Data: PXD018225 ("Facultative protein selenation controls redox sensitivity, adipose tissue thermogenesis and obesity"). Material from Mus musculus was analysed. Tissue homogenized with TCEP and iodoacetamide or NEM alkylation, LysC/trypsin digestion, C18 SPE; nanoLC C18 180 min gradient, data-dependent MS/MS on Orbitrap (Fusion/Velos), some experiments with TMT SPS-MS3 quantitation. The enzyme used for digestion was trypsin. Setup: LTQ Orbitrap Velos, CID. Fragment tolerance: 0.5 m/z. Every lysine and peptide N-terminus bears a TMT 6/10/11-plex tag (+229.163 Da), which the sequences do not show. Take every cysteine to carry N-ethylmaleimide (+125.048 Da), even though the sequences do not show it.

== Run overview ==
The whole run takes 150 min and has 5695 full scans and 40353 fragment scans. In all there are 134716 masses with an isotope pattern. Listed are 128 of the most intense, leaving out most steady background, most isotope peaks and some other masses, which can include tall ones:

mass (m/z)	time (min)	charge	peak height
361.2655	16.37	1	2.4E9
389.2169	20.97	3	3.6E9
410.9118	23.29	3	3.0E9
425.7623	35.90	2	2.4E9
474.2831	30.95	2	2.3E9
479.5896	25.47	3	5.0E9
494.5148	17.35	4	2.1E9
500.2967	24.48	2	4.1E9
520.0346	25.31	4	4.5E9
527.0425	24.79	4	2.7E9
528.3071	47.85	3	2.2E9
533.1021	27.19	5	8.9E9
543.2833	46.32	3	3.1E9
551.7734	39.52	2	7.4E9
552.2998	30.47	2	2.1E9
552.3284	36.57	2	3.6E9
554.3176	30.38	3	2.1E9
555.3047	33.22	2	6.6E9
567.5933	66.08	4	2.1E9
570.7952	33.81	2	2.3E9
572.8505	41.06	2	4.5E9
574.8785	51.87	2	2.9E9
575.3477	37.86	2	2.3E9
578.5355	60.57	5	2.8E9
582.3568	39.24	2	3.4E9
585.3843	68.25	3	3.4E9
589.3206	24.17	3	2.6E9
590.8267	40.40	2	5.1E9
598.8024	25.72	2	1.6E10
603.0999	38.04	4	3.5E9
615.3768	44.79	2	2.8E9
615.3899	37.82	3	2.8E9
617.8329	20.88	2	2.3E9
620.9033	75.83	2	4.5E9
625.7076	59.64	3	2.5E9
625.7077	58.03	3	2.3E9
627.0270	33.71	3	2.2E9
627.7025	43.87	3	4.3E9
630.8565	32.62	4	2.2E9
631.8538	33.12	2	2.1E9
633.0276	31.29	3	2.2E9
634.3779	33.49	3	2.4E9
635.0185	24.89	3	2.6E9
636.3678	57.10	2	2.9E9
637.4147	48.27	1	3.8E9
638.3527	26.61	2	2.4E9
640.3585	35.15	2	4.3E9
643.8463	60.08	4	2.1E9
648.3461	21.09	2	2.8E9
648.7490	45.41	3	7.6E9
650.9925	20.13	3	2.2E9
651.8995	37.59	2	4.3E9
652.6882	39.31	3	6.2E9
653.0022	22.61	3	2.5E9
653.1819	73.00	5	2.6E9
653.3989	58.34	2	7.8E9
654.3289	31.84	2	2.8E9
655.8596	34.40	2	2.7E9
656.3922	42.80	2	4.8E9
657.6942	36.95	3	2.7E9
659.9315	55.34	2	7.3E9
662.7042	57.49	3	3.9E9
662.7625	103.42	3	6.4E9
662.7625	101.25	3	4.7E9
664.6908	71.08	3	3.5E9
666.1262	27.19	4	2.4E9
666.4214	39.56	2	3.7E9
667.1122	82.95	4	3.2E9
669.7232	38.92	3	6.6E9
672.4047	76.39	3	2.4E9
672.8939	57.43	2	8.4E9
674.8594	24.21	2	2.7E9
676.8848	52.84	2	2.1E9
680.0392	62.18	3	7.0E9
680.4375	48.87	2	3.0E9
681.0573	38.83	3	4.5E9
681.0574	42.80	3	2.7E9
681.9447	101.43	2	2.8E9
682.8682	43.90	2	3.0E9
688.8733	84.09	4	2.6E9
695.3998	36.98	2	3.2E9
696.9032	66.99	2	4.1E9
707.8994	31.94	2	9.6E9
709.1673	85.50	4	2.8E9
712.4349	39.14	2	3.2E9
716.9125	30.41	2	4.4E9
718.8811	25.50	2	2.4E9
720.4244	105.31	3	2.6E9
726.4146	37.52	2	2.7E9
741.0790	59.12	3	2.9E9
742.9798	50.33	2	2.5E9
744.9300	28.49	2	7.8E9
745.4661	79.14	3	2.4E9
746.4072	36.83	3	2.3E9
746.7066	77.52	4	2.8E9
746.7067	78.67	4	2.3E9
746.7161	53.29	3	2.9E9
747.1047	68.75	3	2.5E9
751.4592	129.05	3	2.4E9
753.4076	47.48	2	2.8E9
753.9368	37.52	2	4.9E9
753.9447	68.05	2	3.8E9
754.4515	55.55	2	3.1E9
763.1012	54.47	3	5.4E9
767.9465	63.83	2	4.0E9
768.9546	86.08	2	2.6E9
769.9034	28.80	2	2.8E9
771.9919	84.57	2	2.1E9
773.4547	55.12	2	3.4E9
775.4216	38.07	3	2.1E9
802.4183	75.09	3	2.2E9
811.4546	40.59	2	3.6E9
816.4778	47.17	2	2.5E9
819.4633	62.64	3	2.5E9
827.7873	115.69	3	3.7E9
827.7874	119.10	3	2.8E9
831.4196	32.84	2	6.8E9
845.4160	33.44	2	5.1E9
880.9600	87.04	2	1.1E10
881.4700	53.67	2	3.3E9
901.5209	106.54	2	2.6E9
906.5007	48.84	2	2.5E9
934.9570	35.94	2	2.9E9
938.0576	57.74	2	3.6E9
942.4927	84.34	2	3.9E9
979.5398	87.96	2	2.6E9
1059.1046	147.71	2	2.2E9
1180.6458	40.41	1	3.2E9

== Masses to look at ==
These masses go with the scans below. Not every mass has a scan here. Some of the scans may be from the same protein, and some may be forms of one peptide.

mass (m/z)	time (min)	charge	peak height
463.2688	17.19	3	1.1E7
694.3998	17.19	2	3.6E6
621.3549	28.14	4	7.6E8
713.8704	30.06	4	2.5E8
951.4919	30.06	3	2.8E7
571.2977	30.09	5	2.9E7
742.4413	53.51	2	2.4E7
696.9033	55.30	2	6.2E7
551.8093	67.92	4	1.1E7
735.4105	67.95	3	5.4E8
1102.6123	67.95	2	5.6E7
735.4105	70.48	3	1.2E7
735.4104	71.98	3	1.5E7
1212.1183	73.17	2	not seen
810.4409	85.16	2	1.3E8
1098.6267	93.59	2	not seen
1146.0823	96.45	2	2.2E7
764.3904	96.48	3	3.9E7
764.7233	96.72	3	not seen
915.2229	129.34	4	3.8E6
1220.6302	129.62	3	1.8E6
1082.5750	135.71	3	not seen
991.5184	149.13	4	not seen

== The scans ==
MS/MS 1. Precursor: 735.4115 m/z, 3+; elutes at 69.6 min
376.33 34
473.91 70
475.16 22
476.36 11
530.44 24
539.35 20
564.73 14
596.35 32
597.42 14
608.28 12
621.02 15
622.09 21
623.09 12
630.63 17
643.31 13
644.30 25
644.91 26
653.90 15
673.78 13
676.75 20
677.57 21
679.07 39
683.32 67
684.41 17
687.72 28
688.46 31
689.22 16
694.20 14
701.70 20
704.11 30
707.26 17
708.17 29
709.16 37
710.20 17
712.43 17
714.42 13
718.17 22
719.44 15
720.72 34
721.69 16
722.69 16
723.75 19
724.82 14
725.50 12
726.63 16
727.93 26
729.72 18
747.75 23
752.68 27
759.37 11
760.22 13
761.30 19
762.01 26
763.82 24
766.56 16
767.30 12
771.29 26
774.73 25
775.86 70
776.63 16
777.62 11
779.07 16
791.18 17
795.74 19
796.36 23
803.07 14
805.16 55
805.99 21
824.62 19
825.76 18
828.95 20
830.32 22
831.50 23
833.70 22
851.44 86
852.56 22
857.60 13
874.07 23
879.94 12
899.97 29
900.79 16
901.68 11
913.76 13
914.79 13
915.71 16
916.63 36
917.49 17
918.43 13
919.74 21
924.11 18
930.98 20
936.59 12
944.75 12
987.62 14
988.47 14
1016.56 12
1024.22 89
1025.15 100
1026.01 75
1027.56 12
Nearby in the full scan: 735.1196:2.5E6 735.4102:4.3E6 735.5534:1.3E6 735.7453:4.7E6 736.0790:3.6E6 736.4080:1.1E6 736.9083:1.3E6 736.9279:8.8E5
Interpretation: MKVELCSFSGYK
Confidence: 99%
Source protein: Large ribosomal subunit protein eL24 (Rpl24, Q8BP67)
Annotated peaks:
m/z 473.91: b4^2
m/z 683.32: y4
m/z 805.16: b9^2
m/z 679.07: b7-H2O^2
m/z 376.33: y1
m/z 596.35: y3
m/z 833.70: b10^2
m/z 830.32: y5
m/z 539.35: y2
m/z 684.41: y4 isotope
m/z 597.42: y3 isotope

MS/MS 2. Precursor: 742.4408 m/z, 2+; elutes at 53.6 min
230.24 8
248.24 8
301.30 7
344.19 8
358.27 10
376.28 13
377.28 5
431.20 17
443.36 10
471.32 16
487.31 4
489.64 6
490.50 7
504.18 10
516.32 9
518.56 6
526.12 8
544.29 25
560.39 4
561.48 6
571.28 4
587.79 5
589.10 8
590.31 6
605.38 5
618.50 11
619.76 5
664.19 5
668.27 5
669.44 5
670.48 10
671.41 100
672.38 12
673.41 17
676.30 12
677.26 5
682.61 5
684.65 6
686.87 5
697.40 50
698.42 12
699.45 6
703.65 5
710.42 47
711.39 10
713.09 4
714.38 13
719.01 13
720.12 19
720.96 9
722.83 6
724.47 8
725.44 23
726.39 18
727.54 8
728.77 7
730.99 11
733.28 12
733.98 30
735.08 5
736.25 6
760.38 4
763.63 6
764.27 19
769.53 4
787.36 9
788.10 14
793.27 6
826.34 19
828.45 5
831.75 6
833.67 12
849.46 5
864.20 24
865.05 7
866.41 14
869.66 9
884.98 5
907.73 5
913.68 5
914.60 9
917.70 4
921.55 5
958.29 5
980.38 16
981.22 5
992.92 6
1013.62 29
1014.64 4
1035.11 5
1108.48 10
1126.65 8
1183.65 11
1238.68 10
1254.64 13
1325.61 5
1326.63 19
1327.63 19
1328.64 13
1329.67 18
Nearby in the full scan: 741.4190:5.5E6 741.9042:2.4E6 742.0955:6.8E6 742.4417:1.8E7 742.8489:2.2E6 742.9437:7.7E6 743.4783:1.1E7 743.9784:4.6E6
Interpretation: AGIFQSFQK
Confidence: 99%
Source protein: Probable ATP-dependent RNA helicase DDX28 (Ddx28, Q9CWT6)
Annotated peaks:
m/z 1013.62: y6
m/z 980.38: b7
m/z 471.32: b3
m/z 866.41: y5
m/z 376.28: y1
m/z 733.28: prec-H2O^2
m/z 833.67: b6
m/z 618.50: b4
m/z 1183.65: y8
m/z 1108.48: b8
m/z 358.27: b2
m/z 443.36: a3
m/z 504.18: y2
m/z 1126.65: y7
m/z 301.30: b1
m/z 981.22: b7 isotope
m/z 849.46: y5-NH3
m/z 377.28: y1 isotope
m/z 1014.64: y6 isotope
m/z 487.31: y2-NH3

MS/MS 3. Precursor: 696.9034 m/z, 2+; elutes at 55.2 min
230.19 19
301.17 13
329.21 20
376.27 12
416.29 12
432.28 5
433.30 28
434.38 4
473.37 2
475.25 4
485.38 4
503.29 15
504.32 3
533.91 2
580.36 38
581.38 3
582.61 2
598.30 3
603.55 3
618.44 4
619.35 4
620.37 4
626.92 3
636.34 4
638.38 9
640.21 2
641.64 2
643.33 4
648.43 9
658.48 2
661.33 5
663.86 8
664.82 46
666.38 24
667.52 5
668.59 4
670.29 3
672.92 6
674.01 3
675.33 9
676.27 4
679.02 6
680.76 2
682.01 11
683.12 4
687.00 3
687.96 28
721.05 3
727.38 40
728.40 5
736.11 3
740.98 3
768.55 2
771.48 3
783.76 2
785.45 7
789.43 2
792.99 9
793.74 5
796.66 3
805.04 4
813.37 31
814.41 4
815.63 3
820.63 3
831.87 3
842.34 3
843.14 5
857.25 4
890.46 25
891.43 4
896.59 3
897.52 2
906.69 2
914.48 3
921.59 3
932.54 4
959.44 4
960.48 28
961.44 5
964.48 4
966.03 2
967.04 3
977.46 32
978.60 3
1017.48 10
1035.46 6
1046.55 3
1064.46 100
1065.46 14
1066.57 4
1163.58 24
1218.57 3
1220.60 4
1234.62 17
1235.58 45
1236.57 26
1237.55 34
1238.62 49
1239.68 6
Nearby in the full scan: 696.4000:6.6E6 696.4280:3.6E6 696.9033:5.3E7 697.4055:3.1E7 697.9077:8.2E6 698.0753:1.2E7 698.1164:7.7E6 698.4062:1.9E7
Interpretation: VSSYFFGK
Confidence: 99%
Source protein: Broad substrate specificity ATP-binding cassette transporter ABCG2 (Abcg2, Q7TMS5) (or a close relative)
Annotated peaks:
m/z 1064.46: y7
m/z 727.38: y4
m/z 580.36: y3
m/z 977.46: y6
m/z 813.37: b5
m/z 433.30: y2
m/z 960.48: b6
m/z 687.96: prec-H2O^2
m/z 890.46: y5
m/z 666.38: b4
m/z 329.21: b1
m/z 503.29: b3
m/z 1065.46: y7 isotope
m/z 301.17: a1
m/z 416.29: b2
m/z 376.27: y1
m/z 1017.48: b7
m/z 638.38: a4
m/z 648.43: b4-H2O
m/z 785.45: a5
m/z 667.52: b4 isotope
m/z 961.44: b6 isotope
m/z 728.40: y4 isotope
m/z 475.25: a3
m/z 814.41: b5 isotope
m/z 959.44: y6-H2O
m/z 434.38: y2 isotope
m/z 891.43: y5 isotope
m/z 1046.55: y7-H2O
m/z 581.38: y3 isotope
m/z 978.60: y6 isotope
m/z 504.32: b3 isotope

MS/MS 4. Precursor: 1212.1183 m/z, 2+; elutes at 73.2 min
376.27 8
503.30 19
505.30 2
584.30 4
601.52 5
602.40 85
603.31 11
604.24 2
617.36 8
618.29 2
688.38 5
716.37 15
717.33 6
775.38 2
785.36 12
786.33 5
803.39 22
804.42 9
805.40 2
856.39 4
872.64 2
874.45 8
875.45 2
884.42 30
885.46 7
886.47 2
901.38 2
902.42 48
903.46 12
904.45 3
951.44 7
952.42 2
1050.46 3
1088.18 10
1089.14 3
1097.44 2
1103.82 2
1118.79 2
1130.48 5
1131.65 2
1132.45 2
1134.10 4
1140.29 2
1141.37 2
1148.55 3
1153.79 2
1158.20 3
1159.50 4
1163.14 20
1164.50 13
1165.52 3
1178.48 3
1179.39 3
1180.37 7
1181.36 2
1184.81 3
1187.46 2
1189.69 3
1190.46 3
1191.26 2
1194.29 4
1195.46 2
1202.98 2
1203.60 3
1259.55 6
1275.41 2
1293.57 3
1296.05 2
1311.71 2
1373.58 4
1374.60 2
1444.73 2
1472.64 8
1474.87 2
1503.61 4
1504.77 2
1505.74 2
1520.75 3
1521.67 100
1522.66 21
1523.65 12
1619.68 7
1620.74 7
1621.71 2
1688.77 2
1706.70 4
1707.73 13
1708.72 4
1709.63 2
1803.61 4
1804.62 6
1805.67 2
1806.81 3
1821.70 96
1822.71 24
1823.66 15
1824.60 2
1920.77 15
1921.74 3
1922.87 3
Interpretation: ASDNVSVPMENVFSDPEK
Confidence: 99%
Source protein: RIKEN cDNA 9330159F19 gene (9330159F19Rik, D3Z623)
Annotated peaks:
m/z 1521.67: y11
m/z 1821.70: b15
m/z 602.40: y3
m/z 902.42: b7
m/z 884.42: b7-H2O
m/z 1822.71: b15 isotope
m/z 803.39: b6
m/z 1522.66: y11 isotope
m/z 503.30: b3
m/z 1920.77: y15
m/z 716.37: b5
m/z 1707.73: y13
m/z 1164.50: y8
m/z 785.36: b6-H2O
m/z 903.46: b7 isotope
m/z 603.31: y3 isotope
m/z 874.45: a7
m/z 376.27: y1
m/z 617.36: b4
m/z 1472.64: b12
m/z 951.44: y6
m/z 1619.68: b13
m/z 1259.55: b10
m/z 1130.48: b9
m/z 688.38: a5
m/z 1373.58: b11
m/z 1708.72: y13 isotope
m/z 584.30: y3-H2O
m/z 1706.70: b14
m/z 1503.61: y11-H2O
m/z 1165.52: y8 isotope
m/z 1293.57: y9
m/z 1921.74: y15 isotope
m/z 1050.46: y7
m/z 1806.81: y14
m/z 952.42: y6 isotope
m/z 618.29: b4 isotope
m/z 1688.77: b14-H2O
m/z 1131.65: b9 isotope
m/z 505.30: y2
m/z 1374.60: b11 isotope

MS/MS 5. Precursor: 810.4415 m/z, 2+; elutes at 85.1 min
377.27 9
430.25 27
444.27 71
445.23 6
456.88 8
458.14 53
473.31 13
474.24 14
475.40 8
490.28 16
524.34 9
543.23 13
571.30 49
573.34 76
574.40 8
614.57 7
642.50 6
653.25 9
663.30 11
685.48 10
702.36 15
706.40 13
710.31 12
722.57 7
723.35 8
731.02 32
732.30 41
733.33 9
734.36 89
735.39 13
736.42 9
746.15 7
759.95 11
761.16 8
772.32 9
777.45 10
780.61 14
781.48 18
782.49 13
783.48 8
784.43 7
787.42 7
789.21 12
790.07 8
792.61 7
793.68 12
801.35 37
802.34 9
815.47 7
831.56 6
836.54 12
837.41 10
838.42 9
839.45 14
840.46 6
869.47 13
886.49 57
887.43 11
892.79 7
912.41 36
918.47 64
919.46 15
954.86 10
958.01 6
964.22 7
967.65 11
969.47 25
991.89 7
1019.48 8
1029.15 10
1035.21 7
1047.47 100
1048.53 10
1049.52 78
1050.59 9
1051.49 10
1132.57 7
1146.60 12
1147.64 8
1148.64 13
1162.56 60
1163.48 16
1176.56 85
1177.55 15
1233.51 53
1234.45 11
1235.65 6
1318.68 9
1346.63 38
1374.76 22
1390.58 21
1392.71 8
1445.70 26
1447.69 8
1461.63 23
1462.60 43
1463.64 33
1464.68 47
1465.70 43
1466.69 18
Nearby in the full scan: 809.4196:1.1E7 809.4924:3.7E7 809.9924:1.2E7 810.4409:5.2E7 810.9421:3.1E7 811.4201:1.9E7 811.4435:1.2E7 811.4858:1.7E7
Interpretation: CLYALEEGIVR
Confidence: 99%
Source protein: Large ribosomal subunit protein bL27m (Mrpl27, Q99N92)
Annotated peaks:
m/z 1047.47: b6
m/z 734.36: b3
m/z 1176.56: b7
m/z 1049.52: y9
m/z 573.34: y5
m/z 444.27: y4
m/z 918.47: b5
m/z 1162.56: y10
m/z 886.49: y8
m/z 458.14: b1
m/z 1233.51: b8
m/z 571.30: b2
m/z 1346.63: b9
m/z 801.35: prec-H2O^2
m/z 430.25: a1
m/z 1445.70: b10
m/z 1163.48: y10 isotope
m/z 702.36: y6
m/z 1177.55: b7 isotope
m/z 919.46: b5 isotope
m/z 706.40: a3
m/z 543.23: a2
m/z 735.39: b3 isotope
m/z 869.47: y8-NH3
m/z 887.43: y8 isotope
m/z 1234.45: b8 isotope
m/z 1048.53: b6 isotope
m/z 777.45: a4
m/z 1050.59: y9 isotope
m/z 1318.68: a9
m/z 1019.48: a6
m/z 574.40: y5 isotope
m/z 787.42: b4-H2O
m/z 815.47: y7
m/z 445.23: y4 isotope

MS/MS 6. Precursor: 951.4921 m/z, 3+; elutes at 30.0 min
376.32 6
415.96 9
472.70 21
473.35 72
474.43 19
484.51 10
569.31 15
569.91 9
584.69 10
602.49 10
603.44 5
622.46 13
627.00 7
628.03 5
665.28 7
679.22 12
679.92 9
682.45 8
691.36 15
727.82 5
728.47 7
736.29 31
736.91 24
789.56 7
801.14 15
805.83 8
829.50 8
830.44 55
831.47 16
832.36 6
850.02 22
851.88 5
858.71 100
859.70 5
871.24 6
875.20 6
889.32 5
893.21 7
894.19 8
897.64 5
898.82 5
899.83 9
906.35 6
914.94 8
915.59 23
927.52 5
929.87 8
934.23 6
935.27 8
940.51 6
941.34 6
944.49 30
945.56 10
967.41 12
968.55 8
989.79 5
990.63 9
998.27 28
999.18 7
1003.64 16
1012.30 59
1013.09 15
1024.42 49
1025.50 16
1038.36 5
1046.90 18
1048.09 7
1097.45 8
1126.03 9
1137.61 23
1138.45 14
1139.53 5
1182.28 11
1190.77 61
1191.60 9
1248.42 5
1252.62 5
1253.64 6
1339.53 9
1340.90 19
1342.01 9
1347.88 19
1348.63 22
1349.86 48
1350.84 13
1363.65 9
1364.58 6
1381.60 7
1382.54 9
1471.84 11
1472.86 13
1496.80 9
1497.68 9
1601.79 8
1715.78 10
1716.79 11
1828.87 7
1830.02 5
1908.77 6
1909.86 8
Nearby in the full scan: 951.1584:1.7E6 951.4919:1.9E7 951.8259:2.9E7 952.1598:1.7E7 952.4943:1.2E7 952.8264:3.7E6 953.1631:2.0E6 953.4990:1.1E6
Interpretation: QKNN[Deamidated]GQNLDEDLGHCEPK
Confidence: 90%
Could also be: QKN[Deamidated]NGQNLDEDLGHCEPK 5%
These differ only in where the modification sits.
Source protein: GrpE protein homolog 1, mitochondrial (Grpel1, Q99LP6)
Annotated peaks under the best match:
m/z 858.71: b11^2
m/z 473.35: y2
m/z 1190.77: b16^2
m/z 1012.30: b14^2 or y15^2
m/z 830.44: y4
m/z 1024.42: y6
m/z 736.29: b9^2
m/z 944.49: b4
m/z 1137.61: y7
m/z 472.70: b4^2
m/z 474.43: y2 isotope
m/z 831.47: y4 isotope
m/z 1025.50: y6 isotope
m/z 801.14: b10^2
m/z 691.36: y9^2
m/z 569.31: y7^2 or y12-H2O^3
m/z 1138.45: y7 isotope
m/z 622.46: b7^2
m/z 679.22: b8^2
m/z 967.41: y5
m/z 1471.84: b9
m/z 1716.79: b11 isotope
m/z 484.51: y5^2
m/z 1715.78: b11
m/z 602.49: y3
m/z 945.56: b4 isotope
m/z 1496.80: y10
m/z 1363.65: y9-H2O
m/z 1497.68: y10 isotope
m/z 1126.03: b15^2
m/z 968.55: y5 isotope
m/z 682.45: y9-H2O^2
m/z 914.94: b12^2
m/z 829.50: b3
m/z 1909.86: y14 isotope
m/z 1381.60: y9
m/z 627.00: y8^2
m/z 1828.87: b12
m/z 1364.58: y9-H2O isotope
m/z 376.32: y1
m/z 1908.77: y14
m/z 1252.62: y8
m/z 1248.42: y17^2
m/z 603.44: y3 isotope
m/z 1830.02: b12 isotope
m/z 927.52: b4-NH3

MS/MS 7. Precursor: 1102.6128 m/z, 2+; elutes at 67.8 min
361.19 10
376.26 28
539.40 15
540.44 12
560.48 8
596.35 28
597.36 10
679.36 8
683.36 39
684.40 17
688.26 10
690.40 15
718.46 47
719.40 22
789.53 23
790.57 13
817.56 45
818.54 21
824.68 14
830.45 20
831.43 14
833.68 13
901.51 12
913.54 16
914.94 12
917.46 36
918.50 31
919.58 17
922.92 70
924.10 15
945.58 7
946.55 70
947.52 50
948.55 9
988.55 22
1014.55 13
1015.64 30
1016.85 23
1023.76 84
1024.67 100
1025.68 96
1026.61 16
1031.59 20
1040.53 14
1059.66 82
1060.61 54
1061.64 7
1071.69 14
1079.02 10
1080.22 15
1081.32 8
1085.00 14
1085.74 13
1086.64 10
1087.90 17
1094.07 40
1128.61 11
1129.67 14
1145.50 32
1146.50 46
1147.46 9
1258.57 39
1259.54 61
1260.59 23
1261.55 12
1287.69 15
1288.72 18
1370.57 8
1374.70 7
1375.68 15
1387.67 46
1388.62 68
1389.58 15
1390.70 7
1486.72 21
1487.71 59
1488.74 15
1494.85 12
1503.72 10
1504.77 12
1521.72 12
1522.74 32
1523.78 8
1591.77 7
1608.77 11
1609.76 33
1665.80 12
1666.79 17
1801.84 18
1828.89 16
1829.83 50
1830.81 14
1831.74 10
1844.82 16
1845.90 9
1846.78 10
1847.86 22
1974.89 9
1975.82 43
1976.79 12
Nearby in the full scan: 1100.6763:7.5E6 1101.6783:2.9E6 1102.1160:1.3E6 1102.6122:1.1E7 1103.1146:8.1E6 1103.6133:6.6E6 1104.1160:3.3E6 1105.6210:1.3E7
Same neutral mass as scan 1, in a different charge state, but 2 min earlier. Recurring here: that scan's y1, y2, y3, y4 and y5.
Interpretation: MKVELCSFSGYK
Confidence: 99%
Source protein: Large ribosomal subunit protein eL24 (Rpl24, Q8BP67)
Annotated peaks:
m/z 1059.66: b5
m/z 946.55: b4
m/z 922.92: y11^2
m/z 1060.61: b5 isotope
m/z 947.52: b4 isotope
m/z 718.46: b2
m/z 1387.67: y9
m/z 817.56: b3
m/z 1094.07: prec-H2O^2
m/z 1258.57: y8
m/z 683.36: y4
m/z 917.46: y6
m/z 1145.50: y7
m/z 596.35: y3
m/z 376.26: y1
m/z 789.53: a3
m/z 719.40: b2 isotope
m/z 818.54: b3 isotope
m/z 1486.72: y10
m/z 830.45: y5
m/z 1031.59: a5
m/z 684.40: y4 isotope
m/z 1828.89: b11
m/z 1287.69: b6
m/z 539.40: y2
m/z 690.40: a2
m/z 914.94: b11^2
m/z 1504.77: b8-NH3
m/z 1665.80: b10
m/z 1521.72: b8
m/z 1608.77: b9
m/z 1503.72: b8-H2O
m/z 597.36: y3 isotope
m/z 361.19: b1
m/z 1591.77: b9-NH3
m/z 1374.70: b7

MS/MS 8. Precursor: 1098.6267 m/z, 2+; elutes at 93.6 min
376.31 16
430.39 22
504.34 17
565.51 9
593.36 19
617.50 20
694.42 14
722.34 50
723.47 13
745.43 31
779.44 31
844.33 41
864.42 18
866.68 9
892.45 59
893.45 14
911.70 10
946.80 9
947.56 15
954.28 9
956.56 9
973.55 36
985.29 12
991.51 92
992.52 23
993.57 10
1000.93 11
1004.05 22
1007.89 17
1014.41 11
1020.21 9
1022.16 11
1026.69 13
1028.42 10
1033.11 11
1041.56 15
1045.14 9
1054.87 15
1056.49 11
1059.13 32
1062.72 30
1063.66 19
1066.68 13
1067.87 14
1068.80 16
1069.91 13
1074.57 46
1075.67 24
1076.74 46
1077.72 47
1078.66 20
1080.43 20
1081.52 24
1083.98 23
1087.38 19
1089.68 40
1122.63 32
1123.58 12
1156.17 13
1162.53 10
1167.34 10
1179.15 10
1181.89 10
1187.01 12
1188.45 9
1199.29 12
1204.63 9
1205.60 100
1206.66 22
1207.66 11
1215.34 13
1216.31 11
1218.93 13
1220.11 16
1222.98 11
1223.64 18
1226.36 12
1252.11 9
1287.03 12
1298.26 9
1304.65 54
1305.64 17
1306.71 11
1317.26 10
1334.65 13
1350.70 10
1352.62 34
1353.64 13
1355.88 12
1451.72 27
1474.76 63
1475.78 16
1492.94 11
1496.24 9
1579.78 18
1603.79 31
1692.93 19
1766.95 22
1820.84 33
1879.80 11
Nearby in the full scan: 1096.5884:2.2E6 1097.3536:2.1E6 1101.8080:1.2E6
Interpretation: SLYEGLVMTEVQIQK
Confidence: 99%
Source protein: GrpE protein homolog 1, mitochondrial (Grpel1, Q99LP6)
Annotated peaks:
m/z 1205.60: y8
m/z 991.51: b7
m/z 1474.76: y11
m/z 892.45: b6
m/z 1304.65: y9
m/z 722.34: b4
m/z 1074.57: y7
m/z 844.33: y5
m/z 1089.68: prec-H2O^2
m/z 973.55: y6
m/z 1352.62: b10
m/z 1820.84: b14
m/z 1122.63: b8
m/z 1603.79: y12
m/z 779.44: b5
m/z 745.43: y4
m/z 1451.72: b11
m/z 1075.67: y7 isotope
m/z 992.52: b7 isotope
m/z 1766.95: y13
m/z 1206.66: y8 isotope
m/z 617.50: y3
m/z 593.36: b3
m/z 1692.93: b13
m/z 1579.78: b12
m/z 864.42: a6
m/z 1223.64: b9
m/z 504.34: y2
m/z 1305.64: y9 isotope
m/z 376.31: y1
m/z 1475.78: y11 isotope
m/z 694.42: a4
m/z 893.45: b6 isotope
m/z 1334.65: b10-H2O
m/z 723.47: b4 isotope
m/z 1353.64: b10 isotope
m/z 1123.58: b8 isotope

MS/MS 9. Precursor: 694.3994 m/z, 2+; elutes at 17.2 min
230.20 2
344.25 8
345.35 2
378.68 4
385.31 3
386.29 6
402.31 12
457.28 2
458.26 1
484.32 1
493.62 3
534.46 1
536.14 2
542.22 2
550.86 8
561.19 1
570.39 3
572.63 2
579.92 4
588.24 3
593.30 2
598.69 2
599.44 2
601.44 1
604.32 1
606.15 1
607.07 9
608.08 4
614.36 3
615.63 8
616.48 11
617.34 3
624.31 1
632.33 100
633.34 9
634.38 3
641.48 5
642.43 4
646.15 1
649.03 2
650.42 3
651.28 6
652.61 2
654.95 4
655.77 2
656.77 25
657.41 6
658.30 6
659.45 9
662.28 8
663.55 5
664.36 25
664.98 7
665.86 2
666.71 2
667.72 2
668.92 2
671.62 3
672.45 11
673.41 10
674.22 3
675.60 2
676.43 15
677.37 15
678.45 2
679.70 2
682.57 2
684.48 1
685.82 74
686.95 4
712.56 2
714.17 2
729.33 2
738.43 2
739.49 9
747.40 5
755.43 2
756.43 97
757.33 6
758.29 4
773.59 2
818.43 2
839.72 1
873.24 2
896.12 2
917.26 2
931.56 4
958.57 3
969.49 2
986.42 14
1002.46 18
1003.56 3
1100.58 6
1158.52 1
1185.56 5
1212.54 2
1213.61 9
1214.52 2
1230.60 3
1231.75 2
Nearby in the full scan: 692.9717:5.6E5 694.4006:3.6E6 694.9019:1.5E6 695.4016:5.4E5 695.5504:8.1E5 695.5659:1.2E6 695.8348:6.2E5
Interpretation: RALADTENLR
Confidence: 99%
Source protein: GrpE protein homolog 1, mitochondrial (Grpel1, Q99LP6)
Annotated peaks:
m/z 632.33: y5
m/z 756.43: b5
m/z 685.82: prec-H2O^2
m/z 1002.46: y9
m/z 986.42: b7
m/z 402.31: y3
m/z 1213.61: b9
m/z 633.34: y5 isotope
m/z 739.49: b5-NH3
m/z 757.33: b5 isotope
m/z 386.29: b1
m/z 1100.58: b8
m/z 747.40: y6
m/z 641.48: b4
m/z 931.56: y8
m/z 614.36: y5-H2O
m/z 570.39: b3
m/z 958.57: a7
m/z 1003.56: y9 isotope
m/z 818.43: y7
m/z 1214.52: b9 isotope

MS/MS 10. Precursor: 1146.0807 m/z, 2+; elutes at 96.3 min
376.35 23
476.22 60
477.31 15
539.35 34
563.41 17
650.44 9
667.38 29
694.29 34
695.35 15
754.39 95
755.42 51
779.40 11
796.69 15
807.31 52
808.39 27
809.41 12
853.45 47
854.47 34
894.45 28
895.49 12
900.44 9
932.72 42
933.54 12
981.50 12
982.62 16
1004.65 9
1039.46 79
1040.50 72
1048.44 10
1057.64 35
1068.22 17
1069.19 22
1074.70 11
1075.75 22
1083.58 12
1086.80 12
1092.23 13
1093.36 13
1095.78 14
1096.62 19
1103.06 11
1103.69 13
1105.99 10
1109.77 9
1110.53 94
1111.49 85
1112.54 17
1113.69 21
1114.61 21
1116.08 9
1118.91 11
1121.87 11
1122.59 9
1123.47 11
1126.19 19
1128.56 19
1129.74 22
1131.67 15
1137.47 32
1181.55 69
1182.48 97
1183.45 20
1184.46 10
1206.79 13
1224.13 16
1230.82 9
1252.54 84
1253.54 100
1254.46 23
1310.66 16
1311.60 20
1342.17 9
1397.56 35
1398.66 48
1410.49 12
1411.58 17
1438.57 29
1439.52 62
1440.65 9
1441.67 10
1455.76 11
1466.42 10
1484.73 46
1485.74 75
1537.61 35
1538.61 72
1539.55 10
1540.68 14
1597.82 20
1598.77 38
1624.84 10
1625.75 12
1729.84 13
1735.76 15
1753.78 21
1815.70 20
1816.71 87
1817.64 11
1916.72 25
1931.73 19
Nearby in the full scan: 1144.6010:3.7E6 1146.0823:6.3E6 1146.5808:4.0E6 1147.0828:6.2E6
Interpretation: MDSMLSSEAAWVSQYK
Confidence: 99%
Source protein: RAD50-interacting protein 1 (Rint1, Q8BZ36)
Annotated peaks:
m/z 754.39: y4
m/z 1110.53: y7
m/z 1252.54: b10
m/z 1039.46: y6
m/z 1181.55: y8 or b9
m/z 476.22: b2
m/z 807.31: b5
m/z 755.42: y4 isotope
m/z 853.45: y5
m/z 1484.73: y11
m/z 1537.61: b12
m/z 1397.56: y10
m/z 694.29: b4
m/z 539.35: y2
m/z 1137.47: prec-H2O^2
m/z 667.38: y3
m/z 1438.57: b11
m/z 894.45: b6
m/z 808.39: b5 isotope
m/z 376.35: y1
m/z 1597.82: y12
m/z 1310.66: y9
m/z 477.31: b2 isotope
m/z 695.35: b4 isotope
m/z 1735.76: b14-NH3
m/z 981.50: b7
m/z 895.49: b6 isotope
m/z 1625.75: b13 isotope
m/z 779.40: a5
m/z 1624.84: b13

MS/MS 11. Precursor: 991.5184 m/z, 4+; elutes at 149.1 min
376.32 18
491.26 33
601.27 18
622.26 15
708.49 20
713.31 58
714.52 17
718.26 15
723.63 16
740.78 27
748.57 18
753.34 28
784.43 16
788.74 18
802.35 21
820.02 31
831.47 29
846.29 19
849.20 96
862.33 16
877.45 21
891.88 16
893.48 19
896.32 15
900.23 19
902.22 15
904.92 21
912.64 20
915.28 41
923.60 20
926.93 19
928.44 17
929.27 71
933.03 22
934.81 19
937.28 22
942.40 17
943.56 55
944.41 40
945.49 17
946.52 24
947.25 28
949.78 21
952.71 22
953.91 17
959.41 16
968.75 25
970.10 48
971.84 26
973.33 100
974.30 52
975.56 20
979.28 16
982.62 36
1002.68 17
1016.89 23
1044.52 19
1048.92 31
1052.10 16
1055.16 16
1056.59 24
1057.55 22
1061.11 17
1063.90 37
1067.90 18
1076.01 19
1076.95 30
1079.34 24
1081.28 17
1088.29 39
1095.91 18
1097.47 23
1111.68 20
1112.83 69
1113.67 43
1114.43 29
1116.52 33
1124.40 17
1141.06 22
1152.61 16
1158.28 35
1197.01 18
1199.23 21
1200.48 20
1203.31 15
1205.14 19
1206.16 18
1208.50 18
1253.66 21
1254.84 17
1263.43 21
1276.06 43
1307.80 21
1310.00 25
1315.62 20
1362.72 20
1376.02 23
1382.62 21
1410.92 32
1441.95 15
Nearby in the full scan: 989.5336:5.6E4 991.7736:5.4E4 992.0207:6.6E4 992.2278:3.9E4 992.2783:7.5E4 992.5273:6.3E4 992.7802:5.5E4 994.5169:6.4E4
Interpretation: no confident match

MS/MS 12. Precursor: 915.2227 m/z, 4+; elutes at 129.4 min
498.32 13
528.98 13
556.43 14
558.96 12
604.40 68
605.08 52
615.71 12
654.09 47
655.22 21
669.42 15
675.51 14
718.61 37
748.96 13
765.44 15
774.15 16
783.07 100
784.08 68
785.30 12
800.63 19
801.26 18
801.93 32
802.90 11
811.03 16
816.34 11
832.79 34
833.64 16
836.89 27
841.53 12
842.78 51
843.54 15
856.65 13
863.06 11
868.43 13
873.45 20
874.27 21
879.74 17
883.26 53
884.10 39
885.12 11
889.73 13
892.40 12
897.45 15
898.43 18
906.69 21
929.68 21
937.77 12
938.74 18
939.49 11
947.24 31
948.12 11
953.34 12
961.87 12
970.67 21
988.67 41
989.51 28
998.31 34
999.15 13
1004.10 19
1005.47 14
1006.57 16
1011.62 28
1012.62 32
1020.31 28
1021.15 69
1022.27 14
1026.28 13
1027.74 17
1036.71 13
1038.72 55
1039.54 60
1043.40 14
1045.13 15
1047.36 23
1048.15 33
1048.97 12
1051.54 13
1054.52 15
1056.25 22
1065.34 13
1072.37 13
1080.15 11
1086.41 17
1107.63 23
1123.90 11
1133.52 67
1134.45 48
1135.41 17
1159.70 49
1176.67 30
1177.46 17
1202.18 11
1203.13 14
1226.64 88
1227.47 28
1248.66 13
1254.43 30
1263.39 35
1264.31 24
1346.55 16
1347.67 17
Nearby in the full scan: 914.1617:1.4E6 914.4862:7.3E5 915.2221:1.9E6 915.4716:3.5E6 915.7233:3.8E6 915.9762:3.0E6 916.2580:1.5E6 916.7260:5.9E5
Interpretation: AMFYMMEPSETAFQTVEEVPDYVKK
Confidence: 99%
Source protein: Alkylglycerol monooxygenase (Agmo, Q8BS35)
Annotated peaks:
m/z 783.07: y9^2
m/z 604.40: y6^2
m/z 1133.52: b7
m/z 1038.72: b16-H2O^2
m/z 883.26: b13^2 or y11^2
m/z 842.78: y18^3
m/z 1134.45: b7 isotope
m/z 654.09: y7^2
m/z 718.61: y8^2
m/z 1263.39: y18^2
m/z 832.79: y3
m/z 998.31: b15^2
m/z 947.24: y12^2
m/z 1176.67: b18^2
m/z 1056.25: y14^2
m/z 873.45: b5
m/z 833.64: y3 isotope

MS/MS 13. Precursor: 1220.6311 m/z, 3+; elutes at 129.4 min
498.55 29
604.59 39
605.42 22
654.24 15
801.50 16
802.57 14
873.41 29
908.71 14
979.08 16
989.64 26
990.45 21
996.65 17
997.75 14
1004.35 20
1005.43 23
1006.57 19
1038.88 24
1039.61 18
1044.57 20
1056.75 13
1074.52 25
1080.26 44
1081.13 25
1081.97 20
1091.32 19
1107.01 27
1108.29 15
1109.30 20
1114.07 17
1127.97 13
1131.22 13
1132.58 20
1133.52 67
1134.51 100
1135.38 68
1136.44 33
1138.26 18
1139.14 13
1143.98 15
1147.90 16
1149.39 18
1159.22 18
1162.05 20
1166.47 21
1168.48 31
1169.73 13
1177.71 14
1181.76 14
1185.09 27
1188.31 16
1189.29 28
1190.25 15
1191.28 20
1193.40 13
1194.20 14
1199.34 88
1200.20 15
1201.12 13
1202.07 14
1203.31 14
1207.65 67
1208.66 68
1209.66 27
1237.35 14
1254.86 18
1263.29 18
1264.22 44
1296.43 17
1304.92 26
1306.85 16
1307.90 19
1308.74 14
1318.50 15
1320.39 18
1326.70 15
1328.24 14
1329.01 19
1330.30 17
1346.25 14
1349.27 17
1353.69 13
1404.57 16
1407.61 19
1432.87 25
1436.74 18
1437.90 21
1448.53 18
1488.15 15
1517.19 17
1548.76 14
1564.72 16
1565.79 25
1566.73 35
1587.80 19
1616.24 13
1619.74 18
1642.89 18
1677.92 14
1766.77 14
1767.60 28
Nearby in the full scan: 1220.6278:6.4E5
Interpretation: AMFYMMEPSETAFQTVEEVPDYVKK via the M+2 peak
Confidence: 45%
Source protein: Alkylglycerol monooxygenase (Agmo, Q8BS35), if the peptide is right
Annotated peaks:
m/z 1133.52: b7
m/z 1207.65: y6
m/z 604.59: y6^2
m/z 498.55: y4^2
m/z 873.41: b5
m/z 1107.01: y15^2
m/z 1004.35: b6
m/z 1263.29: y18^2
m/z 1306.85: y7
m/z 1564.72: y9

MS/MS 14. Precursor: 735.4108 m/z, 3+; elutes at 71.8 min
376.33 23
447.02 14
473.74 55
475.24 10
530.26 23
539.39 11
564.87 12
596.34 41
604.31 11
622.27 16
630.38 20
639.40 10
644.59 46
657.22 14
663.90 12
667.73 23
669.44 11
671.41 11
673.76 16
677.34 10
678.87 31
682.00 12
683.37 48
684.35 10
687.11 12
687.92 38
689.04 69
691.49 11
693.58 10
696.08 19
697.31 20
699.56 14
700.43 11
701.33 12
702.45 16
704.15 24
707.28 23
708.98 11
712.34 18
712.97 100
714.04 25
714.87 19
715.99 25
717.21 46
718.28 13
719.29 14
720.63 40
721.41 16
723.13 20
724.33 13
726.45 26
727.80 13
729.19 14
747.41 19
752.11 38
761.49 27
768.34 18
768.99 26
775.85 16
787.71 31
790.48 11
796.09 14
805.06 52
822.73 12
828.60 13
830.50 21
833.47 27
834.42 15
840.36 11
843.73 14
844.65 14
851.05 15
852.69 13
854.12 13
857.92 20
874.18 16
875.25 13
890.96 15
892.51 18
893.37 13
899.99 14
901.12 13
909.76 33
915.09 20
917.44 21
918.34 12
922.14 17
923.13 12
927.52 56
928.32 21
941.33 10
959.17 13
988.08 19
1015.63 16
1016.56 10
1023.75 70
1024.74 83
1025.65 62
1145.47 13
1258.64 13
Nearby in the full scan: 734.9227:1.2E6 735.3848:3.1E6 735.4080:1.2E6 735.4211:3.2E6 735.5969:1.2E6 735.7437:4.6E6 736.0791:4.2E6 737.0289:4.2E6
Same neutral mass as scan 7, in a different charge state, but 4 min later. The peaks in common include that scan's y1, y2, y3, y4, y5, y6, y7 and y8.
Interpretation: MKVELCSFSGYK
Confidence: 99%
Source protein: Large ribosomal subunit protein eL24 (Rpl24, Q8BP67)
Annotated peaks:
m/z 473.74: b4^2
m/z 805.06: b9^2
m/z 683.37: y4
m/z 644.59: b6^2
m/z 596.34: y3
m/z 687.92: b7^2
m/z 761.49: b8^2
m/z 833.47: b10^2
m/z 376.33: y1
m/z 917.44: y6
m/z 830.50: y5
m/z 915.09: b11^2
m/z 1145.47: y7
m/z 1258.64: y8
m/z 918.34: y6 isotope
m/z 539.39: y2
m/z 684.35: y4 isotope

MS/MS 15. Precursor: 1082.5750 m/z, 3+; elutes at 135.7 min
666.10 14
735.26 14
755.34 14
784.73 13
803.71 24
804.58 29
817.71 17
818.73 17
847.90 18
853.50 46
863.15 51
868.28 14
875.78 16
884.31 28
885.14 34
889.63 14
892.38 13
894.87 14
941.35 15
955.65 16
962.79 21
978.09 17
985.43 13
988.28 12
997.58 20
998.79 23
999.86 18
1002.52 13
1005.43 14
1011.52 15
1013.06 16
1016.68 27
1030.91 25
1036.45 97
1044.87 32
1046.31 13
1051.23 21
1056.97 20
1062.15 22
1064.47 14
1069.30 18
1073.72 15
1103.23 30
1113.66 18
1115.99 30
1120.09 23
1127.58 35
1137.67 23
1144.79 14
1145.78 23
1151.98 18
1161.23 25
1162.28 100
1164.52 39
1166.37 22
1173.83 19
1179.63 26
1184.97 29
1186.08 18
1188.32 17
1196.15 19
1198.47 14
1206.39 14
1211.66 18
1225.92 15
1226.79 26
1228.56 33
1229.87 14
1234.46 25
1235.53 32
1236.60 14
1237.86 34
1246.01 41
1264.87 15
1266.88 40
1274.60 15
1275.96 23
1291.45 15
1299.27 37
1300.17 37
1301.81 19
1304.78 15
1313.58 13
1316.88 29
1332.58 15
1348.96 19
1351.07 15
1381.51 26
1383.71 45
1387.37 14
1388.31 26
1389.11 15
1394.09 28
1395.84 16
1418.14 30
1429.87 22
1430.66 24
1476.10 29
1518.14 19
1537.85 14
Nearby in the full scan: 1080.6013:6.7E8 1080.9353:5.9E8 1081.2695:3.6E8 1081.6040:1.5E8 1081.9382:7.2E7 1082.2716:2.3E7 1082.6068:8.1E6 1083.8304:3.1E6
Interpretation: no confident match

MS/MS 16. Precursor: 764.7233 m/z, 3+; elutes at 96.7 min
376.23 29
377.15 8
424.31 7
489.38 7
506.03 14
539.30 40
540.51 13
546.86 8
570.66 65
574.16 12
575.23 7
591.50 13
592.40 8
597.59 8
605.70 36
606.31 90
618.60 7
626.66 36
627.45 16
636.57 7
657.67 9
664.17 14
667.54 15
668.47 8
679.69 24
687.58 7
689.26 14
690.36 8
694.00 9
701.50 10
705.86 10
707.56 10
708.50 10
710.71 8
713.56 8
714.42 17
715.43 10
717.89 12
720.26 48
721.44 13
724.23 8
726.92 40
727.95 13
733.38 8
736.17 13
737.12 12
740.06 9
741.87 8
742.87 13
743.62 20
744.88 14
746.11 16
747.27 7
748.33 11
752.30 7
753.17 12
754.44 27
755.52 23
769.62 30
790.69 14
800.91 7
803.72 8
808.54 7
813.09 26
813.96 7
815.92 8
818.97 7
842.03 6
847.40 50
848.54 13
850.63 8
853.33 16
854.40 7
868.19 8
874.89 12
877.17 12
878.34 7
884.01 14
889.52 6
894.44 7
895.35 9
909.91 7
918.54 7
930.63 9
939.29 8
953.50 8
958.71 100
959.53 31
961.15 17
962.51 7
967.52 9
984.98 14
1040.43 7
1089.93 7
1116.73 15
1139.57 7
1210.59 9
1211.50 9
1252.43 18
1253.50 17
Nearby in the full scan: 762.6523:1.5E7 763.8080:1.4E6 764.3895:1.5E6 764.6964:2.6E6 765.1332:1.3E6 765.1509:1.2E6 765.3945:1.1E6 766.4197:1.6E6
Interpretation: MDSMLSSEAAWVSQYK via the M+1 peak
Confidence: 90%
Source protein: RAD50-interacting protein 1 (Rint1, Q8BZ36)
Annotated peaks:
m/z 958.71: b15^2
m/z 720.26: b11^2
m/z 539.30: y2
m/z 626.66: b10^2
m/z 769.62: b12^2
m/z 376.23: y1
m/z 754.44: y4
m/z 813.09: b13^2
m/z 1252.43: b10
m/z 1253.50: b10 isotope
m/z 853.33: y5
m/z 667.54: y3
m/z 742.87: y11^2
m/z 591.50: y8^2 or b9^2
m/z 877.17: b14^2
m/z 668.47: y3 isotope
m/z 377.15: y1 isotope
m/z 894.44: b6
m/z 854.40: y5 isotope

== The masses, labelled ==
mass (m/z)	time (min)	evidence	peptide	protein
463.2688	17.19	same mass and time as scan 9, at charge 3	RALADTENLR	Grpel1
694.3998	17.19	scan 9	RALADTENLR	Grpel1
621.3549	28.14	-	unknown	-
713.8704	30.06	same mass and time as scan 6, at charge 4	QKNN[Deamidated]GQNLDEDLGHCEPK (site uncertain)	Grpel1
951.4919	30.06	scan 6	QKNN[Deamidated]GQNLDEDLGHCEPK (site uncertain)	Grpel1
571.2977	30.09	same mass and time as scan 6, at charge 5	QKNN[Deamidated]GQNLDEDLGHCEPK (site uncertain)	Grpel1
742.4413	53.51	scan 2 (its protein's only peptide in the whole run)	AGIFQSFQK	Ddx28 (rests on one peptide)
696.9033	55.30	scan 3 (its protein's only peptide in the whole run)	VSSYFFGK	Abcg2 (or a close relative) (rests on one peptide)
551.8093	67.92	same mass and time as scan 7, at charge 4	MKVELCSFSGYK	Rpl24
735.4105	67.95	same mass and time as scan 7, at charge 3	MKVELCSFSGYK	Rpl24
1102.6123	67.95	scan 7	MKVELCSFSGYK	Rpl24
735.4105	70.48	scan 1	MKVELCSFSGYK	Rpl24
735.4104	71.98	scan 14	MKVELCSFSGYK	Rpl24
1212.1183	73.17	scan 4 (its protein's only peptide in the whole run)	ASDNVSVPMENVFSDPEK	RIKEN cDNA 9330159F19 gene (D3Z623) (rests on one peptide)
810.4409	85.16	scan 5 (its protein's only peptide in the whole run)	CLYALEEGIVR	Mrpl27 (rests on one peptide)
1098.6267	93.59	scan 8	SLYEGLVMTEVQIQK	Grpel1
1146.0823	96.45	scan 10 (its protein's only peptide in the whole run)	MDSMLSSEAAWVSQYK	Rint1 (rests on one peptide)
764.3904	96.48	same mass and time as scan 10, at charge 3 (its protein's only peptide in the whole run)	MDSMLSSEAAWVSQYK	Rint1 (rests on one peptide)
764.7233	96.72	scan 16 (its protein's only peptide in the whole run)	MDSMLSSEAAWVSQYK via the M+1 peak	Rint1 (rests on one peptide)
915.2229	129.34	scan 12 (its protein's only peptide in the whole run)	AMFYMMEPSETAFQTVEEVPDYVKK	Agmo (rests on one peptide)
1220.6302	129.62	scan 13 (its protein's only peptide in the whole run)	AMFYMMEPSETAFQTVEEVPDYVKK via the M+2 peak (only a guess)	Agmo, if the peptide is right (rests on one peptide)
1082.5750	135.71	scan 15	unknown	-
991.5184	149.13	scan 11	unknown	-

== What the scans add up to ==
- Scans 6, 8 and 9: 3 peptides of GrpE protein homolog 1, mitochondrial (Grpel1, Q99LP6). These scans cover residues 33-50, 80-89 and 139-153 of its 217 residues.